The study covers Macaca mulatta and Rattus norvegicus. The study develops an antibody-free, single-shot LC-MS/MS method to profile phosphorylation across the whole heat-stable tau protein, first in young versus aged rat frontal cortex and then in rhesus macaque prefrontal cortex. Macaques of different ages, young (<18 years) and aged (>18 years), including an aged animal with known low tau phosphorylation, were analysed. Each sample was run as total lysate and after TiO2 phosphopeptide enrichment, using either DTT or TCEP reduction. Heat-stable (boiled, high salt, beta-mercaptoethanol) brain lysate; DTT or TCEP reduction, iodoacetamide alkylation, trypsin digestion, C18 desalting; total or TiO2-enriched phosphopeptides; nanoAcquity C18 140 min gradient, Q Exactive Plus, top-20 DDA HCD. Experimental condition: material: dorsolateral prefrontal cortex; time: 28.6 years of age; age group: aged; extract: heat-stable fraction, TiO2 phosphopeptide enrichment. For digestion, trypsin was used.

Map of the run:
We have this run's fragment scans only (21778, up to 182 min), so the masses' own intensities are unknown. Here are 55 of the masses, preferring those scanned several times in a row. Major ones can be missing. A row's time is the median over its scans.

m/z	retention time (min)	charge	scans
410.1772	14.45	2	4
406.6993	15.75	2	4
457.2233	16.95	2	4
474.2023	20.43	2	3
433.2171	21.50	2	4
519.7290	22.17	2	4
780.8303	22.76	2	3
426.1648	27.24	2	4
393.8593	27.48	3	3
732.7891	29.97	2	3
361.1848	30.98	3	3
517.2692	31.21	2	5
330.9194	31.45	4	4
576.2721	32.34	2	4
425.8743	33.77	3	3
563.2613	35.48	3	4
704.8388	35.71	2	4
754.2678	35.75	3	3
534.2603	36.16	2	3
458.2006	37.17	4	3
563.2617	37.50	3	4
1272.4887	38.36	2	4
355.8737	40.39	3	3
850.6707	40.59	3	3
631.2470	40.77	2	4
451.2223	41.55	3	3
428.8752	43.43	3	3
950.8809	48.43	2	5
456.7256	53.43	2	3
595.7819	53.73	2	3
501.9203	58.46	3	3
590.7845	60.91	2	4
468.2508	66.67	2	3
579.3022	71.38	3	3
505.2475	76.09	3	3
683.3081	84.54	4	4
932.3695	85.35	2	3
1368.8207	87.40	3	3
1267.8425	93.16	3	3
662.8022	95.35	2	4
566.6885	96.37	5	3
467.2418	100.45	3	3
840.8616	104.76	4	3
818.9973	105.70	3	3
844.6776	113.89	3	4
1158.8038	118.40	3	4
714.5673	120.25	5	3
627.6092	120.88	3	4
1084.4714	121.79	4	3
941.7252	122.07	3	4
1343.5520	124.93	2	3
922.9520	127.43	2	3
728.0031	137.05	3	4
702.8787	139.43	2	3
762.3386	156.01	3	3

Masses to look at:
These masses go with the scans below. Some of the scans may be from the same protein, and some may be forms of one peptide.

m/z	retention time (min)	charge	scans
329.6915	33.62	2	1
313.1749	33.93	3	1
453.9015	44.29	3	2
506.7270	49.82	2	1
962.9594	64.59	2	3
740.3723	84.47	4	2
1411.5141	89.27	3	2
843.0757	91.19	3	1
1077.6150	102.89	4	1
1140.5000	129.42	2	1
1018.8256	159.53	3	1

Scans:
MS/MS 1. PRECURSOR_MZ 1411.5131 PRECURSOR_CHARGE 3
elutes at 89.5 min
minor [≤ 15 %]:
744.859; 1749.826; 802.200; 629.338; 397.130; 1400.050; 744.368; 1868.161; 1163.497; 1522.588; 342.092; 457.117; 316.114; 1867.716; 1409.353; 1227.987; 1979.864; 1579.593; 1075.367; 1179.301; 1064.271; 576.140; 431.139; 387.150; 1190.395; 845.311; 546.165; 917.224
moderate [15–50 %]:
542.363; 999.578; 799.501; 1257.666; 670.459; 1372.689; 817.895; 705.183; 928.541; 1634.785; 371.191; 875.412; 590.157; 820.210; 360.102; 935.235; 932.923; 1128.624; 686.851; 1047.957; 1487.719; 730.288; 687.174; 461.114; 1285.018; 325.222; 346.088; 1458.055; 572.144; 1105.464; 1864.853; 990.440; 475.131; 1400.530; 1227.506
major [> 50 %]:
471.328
Shortlist:
1) LAADEDDDDDDEDDDDEDDDDDDFDDEEAEEKAPVKK	very high
Labelled peaks: 316.11 int ADE | 325.22 int PVK | 342.09 int DED-H2O | 346.09 int DDD | 360.10 int DED | 371.19 b4 | 387.15 int AADE | 431.14 int ADED | 461.11 int DDDD | 471.33 y4 | 475.13 int DEDD | 542.36 y5 | 629.34 y11 2+ | 670.46 y6 | 686.85 y12 2+ | 730.29 b7 | 744.37 y13 2+ | 799.50 y7 | 817.90 y14 2+ | 845.31 b8 | 875.41 y15 2+ | 928.54 y8 | 932.92 y16 2+ | 990.44 y17 2+ | 999.58 y9 | 1047.96 y18 2+ | 1075.37 b10 | 1105.46 y19 2+ | 1128.62 y10 | 1190.40 b11 | 1227.51 y21 2+ | 1257.67 y11 | 1285.02 y22 2+ | 1372.69 y12 | 1400.05 y24 2+ | 1487.72 y13 | 1579.59 y27 2+ | 1634.79 y14 | 1749.83 y15 | 1864.85 y16 | 1979.86 y17

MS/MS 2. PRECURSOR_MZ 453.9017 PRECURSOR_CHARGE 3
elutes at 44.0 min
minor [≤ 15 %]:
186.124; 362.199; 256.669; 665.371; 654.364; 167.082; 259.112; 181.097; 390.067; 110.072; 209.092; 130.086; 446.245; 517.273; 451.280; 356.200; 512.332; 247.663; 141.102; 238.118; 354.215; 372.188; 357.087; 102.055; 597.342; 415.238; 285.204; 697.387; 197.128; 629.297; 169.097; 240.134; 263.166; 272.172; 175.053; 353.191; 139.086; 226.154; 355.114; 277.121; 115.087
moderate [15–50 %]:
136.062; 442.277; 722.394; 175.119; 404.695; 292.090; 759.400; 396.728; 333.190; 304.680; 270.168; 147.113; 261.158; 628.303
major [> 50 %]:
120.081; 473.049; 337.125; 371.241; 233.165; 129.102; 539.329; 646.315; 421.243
Shortlist:
1) RKPSAGGS[Phospho]PAPVR	very high
Labelled peaks: 175.12 y1 | 186.12 y3 2+ | 270.17 y5 2+ | 285.20 b2 | 304.68 y6-H3PO4 2+ | 333.19 y7-H3PO4 2+ | 354.22 y3-NH3 | 362.20 b8-H3PO4 2+ | 371.24 y3 | 421.24 precursor-H3PO4 3+ | 442.28 y4 | 446.25 b10-H3PO4 2+ | 451.28 b4-H2O | 539.33 y5 | 597.34 b6 | 654.36 b7 | 665.37 y7-H3PO4 | 722.39 y8-H3PO4

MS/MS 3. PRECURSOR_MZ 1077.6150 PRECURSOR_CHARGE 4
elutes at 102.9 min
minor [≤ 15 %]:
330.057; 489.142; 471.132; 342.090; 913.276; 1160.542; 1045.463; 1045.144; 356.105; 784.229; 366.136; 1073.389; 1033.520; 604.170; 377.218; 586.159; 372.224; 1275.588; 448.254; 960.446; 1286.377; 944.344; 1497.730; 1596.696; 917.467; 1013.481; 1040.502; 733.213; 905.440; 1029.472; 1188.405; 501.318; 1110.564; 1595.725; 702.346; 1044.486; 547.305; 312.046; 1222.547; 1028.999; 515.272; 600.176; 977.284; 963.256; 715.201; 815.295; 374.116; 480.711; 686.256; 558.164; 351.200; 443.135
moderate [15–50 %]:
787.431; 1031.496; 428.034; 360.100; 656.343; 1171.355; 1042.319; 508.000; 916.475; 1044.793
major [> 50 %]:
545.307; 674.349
Shortlist:
1) KEDS[Phospho]DEEEEDDS[Phospho]EEDDEDDEDEDEDEDEIEPAVMK	high
Labelled peaks: 342.09 int EDD-H2O | 356.11 int DEE-H2O | 360.10 int EDD | 374.12 int DEE | 377.22 y3 | 448.25 y4 | 489.14 int EEDD | 545.31 y5 | 656.34 y6-H2O | 674.35 y6 | 686.26 b6-H3PO4 | 784.23 b6 | 787.43 y7 | 815.30 b7-H3PO4 | 913.28 b7 | 916.48 y8 | 944.34 b8-H3PO4 | 1013.48 y9-H2O | 1031.50 y9 | 1042.32 b8 | 1073.39 b9-H3PO4 | 1160.54 y10 | 1171.36 b9 | 1188.41 b10-H3PO4 | 1286.38 b10

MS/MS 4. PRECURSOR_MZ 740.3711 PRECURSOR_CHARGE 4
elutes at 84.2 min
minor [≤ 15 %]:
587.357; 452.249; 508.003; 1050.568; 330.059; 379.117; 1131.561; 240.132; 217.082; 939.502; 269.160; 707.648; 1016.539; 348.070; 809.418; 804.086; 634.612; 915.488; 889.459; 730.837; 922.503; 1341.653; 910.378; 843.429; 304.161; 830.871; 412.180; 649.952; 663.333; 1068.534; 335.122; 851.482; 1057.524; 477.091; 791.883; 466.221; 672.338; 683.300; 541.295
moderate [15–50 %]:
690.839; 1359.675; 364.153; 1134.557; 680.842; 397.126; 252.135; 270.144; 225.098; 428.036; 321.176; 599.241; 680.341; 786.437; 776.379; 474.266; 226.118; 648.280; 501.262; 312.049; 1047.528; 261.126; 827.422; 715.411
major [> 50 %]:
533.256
Shortlist:
1) TPALS[Phospho]PQRPLTTQQPQSGTLKDPDSSK	moderate
2) TPALSPQRPLT[Phospho]TQQPQSGTLKDPDSSK	very low
3) TPALSPQRPLTT[Phospho]QQPQSGTLKDPDSSK	very low
These differ only in where the modification sits.
Labelled peaks under the best match: 252.14 b3-H2O | 270.14 b3 | 321.18 y3 | 452.25 b5-H3PO4 | 466.22 b8 2+ | 533.26 y5 | 541.30 int PLTTQ | 648.28 y6 | 663.33 b12-H2O 2+ | 672.34 b12 2+ | 680.34 y13 2+ | 680.84 y13 2+ M+1 | 690.84 y25 4+ | 776.38 y7 | 791.88 b14-NH3 2+ | 809.42 b22 3+ | 889.46 y8 | 1047.53 y10 | 1134.56 y11 | 1341.65 y13-H2O | 1359.68 y13

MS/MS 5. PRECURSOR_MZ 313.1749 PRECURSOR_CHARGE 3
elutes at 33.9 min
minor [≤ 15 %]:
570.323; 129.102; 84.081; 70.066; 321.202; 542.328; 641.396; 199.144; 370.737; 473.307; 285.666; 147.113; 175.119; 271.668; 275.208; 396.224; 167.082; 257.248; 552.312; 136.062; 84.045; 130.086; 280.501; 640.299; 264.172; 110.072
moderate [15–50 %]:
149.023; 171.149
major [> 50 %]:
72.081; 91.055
Shortlist:
1) VVVS[Phospho]PTKK	very high
Labelled peaks: 70.07 P immonium | 72.08 V immonium | 84.08 K-NH3 immonium | 129.10 y1-H2O | 130.09 y1-NH3 | 147.11 y1 | 171.15 a2 | 199.14 b2 | 271.67 y5-H3PO4 2+ | 275.21 y2 | 321.20 y6-H3PO4 2+ | 370.74 y7-H3PO4 2+ | 473.31 y4 | 542.33 y5-H3PO4 | 640.30 y5 | 641.40 y6-H3PO4

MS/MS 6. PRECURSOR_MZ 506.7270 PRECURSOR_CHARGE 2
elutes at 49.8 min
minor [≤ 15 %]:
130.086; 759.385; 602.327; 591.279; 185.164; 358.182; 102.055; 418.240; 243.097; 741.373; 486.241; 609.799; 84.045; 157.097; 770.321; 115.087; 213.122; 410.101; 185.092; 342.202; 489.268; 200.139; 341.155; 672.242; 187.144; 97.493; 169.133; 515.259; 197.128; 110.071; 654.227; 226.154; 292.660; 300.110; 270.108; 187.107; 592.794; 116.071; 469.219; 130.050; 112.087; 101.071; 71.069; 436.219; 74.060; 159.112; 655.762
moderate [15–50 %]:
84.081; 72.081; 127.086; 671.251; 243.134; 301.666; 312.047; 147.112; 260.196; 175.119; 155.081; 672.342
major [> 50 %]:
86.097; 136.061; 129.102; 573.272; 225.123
Shortlist:
1) [Acetyl]-SLVSQNS[Phospho]R	very high
Labelled peaks: 72.08 V immonium | 84.05 Q-NH3 immonium | 86.10 L/I immonium | 101.07 Q immonium | 102.06 a1 | 112.09 R-NH3 immonium | 130.05 b1 | 159.11 int VS-CO | 175.12 y1 | 187.11 int VS | 225.12 b2-H2O | 243.13 b2 | 342.20 b3 | 358.18 y3-H3PO4 | 486.24 y4-H3PO4 | 573.27 y5-H3PO4 | 654.23 y5-NH3 | 671.25 y5 | 672.34 y6-H3PO4 | 770.32 y6

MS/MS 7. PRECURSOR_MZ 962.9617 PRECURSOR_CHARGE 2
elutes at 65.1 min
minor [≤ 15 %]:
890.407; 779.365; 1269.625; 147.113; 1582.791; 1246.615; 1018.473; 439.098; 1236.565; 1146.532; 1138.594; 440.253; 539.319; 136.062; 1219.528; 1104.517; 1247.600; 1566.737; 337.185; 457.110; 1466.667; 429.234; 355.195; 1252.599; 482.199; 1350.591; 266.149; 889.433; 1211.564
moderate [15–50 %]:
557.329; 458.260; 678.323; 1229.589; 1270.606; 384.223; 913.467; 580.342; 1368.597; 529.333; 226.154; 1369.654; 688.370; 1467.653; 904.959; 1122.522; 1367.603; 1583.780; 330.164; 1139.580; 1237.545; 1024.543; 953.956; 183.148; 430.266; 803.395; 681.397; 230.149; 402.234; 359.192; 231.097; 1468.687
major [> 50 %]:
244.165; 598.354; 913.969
Shortlist: no peptide assigned

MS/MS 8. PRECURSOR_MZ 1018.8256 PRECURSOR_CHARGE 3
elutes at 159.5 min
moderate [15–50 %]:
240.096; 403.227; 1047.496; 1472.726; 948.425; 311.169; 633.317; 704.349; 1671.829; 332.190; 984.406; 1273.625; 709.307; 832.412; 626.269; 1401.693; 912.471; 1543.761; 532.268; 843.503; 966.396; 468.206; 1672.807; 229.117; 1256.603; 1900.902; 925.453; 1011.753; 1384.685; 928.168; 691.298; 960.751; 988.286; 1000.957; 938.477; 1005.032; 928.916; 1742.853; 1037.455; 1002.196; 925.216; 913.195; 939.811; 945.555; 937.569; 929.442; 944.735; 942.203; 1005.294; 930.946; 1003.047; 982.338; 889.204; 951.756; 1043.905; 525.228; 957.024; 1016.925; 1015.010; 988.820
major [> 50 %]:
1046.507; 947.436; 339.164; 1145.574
Shortlist:
1) [Gln->pyro-Glu]-QQVEGTTQEAVSAAGAAAQQVVDQATEAGQK	very high
Labelled peaks: 229.12 int VE | 240.10 b2 | 311.17 a3 | 332.19 y3 | 339.16 b3 | 403.23 y4 | 468.21 b4 | 525.23 b5 | 532.27 y5 | 626.27 b6 | 633.32 y6 | 704.35 y7 | 709.31 b7-H2O | 832.41 y8 | 947.44 y9 | 1037.46 b10-H2O | 1046.51 y10 | 1145.57 y11 | 1256.60 y12-NH3 | 1273.63 y12 | 1401.69 y13 | 1472.73 y14 | 1543.76 y15 | 1671.83 y17 | 1742.85 y18

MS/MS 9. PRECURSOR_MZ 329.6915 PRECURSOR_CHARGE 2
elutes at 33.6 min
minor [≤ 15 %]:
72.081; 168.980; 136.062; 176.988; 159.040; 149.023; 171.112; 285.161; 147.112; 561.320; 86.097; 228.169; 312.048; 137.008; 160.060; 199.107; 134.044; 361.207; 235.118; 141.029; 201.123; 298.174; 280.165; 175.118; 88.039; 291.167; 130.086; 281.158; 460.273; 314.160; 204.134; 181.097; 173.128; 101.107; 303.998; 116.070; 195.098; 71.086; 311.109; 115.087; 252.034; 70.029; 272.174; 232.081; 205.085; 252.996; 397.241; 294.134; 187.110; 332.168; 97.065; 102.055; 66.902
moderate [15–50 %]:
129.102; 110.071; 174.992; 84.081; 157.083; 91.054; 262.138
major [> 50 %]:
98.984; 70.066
Shortlist:
1) TVPAVAT	moderate
Labelled peaks: 70.07 P immonium | 72.08 V immonium | 102.06 y1-H2O | 173.13 a2 | 201.12 b2 | 280.17 b3-H2O | 298.17 b3 | 361.21 y4

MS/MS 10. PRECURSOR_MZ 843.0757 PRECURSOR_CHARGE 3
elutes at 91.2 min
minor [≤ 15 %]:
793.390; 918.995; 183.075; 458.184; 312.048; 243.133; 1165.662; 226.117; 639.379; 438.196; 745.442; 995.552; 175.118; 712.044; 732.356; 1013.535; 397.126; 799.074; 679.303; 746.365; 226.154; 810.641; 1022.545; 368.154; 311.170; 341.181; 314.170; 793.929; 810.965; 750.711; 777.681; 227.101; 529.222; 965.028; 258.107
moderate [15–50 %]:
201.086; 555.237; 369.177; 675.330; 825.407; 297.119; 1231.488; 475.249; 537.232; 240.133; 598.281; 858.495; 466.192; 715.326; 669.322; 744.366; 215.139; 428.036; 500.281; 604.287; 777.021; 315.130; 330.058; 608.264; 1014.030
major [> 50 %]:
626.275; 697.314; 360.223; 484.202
Shortlist:
1) EANAN[Deamidated]GS[Phospho]SPEPVKAVEARPPGLQK	high
Labelled peaks: 183.08 b2-H2O | 201.09 b2 | 297.12 b3-H2O | 315.13 b3 | 368.15 b4-H2O | 639.38 y6 | 745.44 y14 2+ | 858.50 y16 2+ | 965.03 y19-H3PO4 2+ | 995.55 y9 | 1014.03 y19 2+ | 1022.55 y20-H3PO4 2+ | 1165.66 y11

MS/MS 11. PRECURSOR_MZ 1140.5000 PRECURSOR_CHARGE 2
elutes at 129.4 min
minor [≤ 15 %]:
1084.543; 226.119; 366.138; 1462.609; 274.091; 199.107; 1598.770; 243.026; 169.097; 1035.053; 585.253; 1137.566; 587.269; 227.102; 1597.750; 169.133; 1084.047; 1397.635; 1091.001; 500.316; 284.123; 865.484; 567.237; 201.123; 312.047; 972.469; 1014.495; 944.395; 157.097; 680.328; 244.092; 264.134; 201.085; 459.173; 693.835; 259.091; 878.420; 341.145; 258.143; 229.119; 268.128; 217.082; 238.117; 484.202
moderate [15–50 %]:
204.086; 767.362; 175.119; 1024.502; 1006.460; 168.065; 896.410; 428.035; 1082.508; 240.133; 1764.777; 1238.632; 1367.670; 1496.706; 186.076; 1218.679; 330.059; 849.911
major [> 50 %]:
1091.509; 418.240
Shortlist:
1) GLS[Phospho]EDTTEETLKESFDGSVR	moderate
2) GLSEDT[Phospho]TEETLKESFDGSVR	very low
These differ only in where the modification sits.
Labelled peaks under the best match: 175.12 y1 | 217.08 int DT | 240.13 b3-H3PO4 | 258.14 int KE | 259.09 int EE | 418.24 y4 | 484.20 b5-H3PO4 | 585.25 b6-H3PO4 | 680.33 y6 | 767.36 y7 | 849.91 y15 2+ | 896.41 y8 | 944.40 b9-H3PO4 | 1006.46 y18-H3PO4 2+ | 1024.50 y9 | 1091.51 precursor-H3PO4 2+ | 1238.63 y11 | 1367.67 y12 | 1496.71 y13 | 1597.75 y14 | 1764.78 b16-H3PO4

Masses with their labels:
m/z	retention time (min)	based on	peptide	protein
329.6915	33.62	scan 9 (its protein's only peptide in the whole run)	TVPAVAT (uncertain)	Plppr2, if the peptide is right (rests on one peptide)
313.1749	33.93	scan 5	VVVS[Phospho]PTKK	NCL
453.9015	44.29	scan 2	RKPSAGGS[Phospho]PAPVR	MAP7D1
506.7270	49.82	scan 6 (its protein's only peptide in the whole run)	[Acetyl]-SLVSQNS[Phospho]R	Magee1 (rests on one peptide)
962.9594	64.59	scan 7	unlabelled	-
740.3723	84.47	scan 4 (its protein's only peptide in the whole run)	TPALS[Phospho]PQRPLTTQQPQSGTLKDPDSSK (site uncertain)	SYN2 (rests on one peptide)
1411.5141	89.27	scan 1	LAADEDDDDDDEDDDDEDDDDDDFDDEEAEEKAPVKK	NPM1
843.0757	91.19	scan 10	EANAN[Deamidated]GS[Phospho]SPEPVKAVEARPPGLQK	MAP7D1
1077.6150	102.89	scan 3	KEDS[Phospho]DEEEEDDS[Phospho]EEDDEDDEDEDEDEDEIEPAVMK	NCL
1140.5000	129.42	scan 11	GLS[Phospho]EDTTEETLKESFDGSVR (site uncertain)	NCL
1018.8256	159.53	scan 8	[Gln->pyro-Glu]-QQVEGTTQEAVSAAGAAAQQVVDQATEAGQK	C10orf116

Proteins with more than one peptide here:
- Scans 2 and 10: 2 peptides of MAP7 domain containing 1 (MAP7D1, A0A5F7Z8M9). These scans cover residues 392-404 and 735-758 of its 841 residues.
- Scans 3, 5 and 11: 3 peptides of Nucleolin (NCL, H9H3Z4). These scans cover residues 64-71, 142-176 and 579-598 of its 711 residues.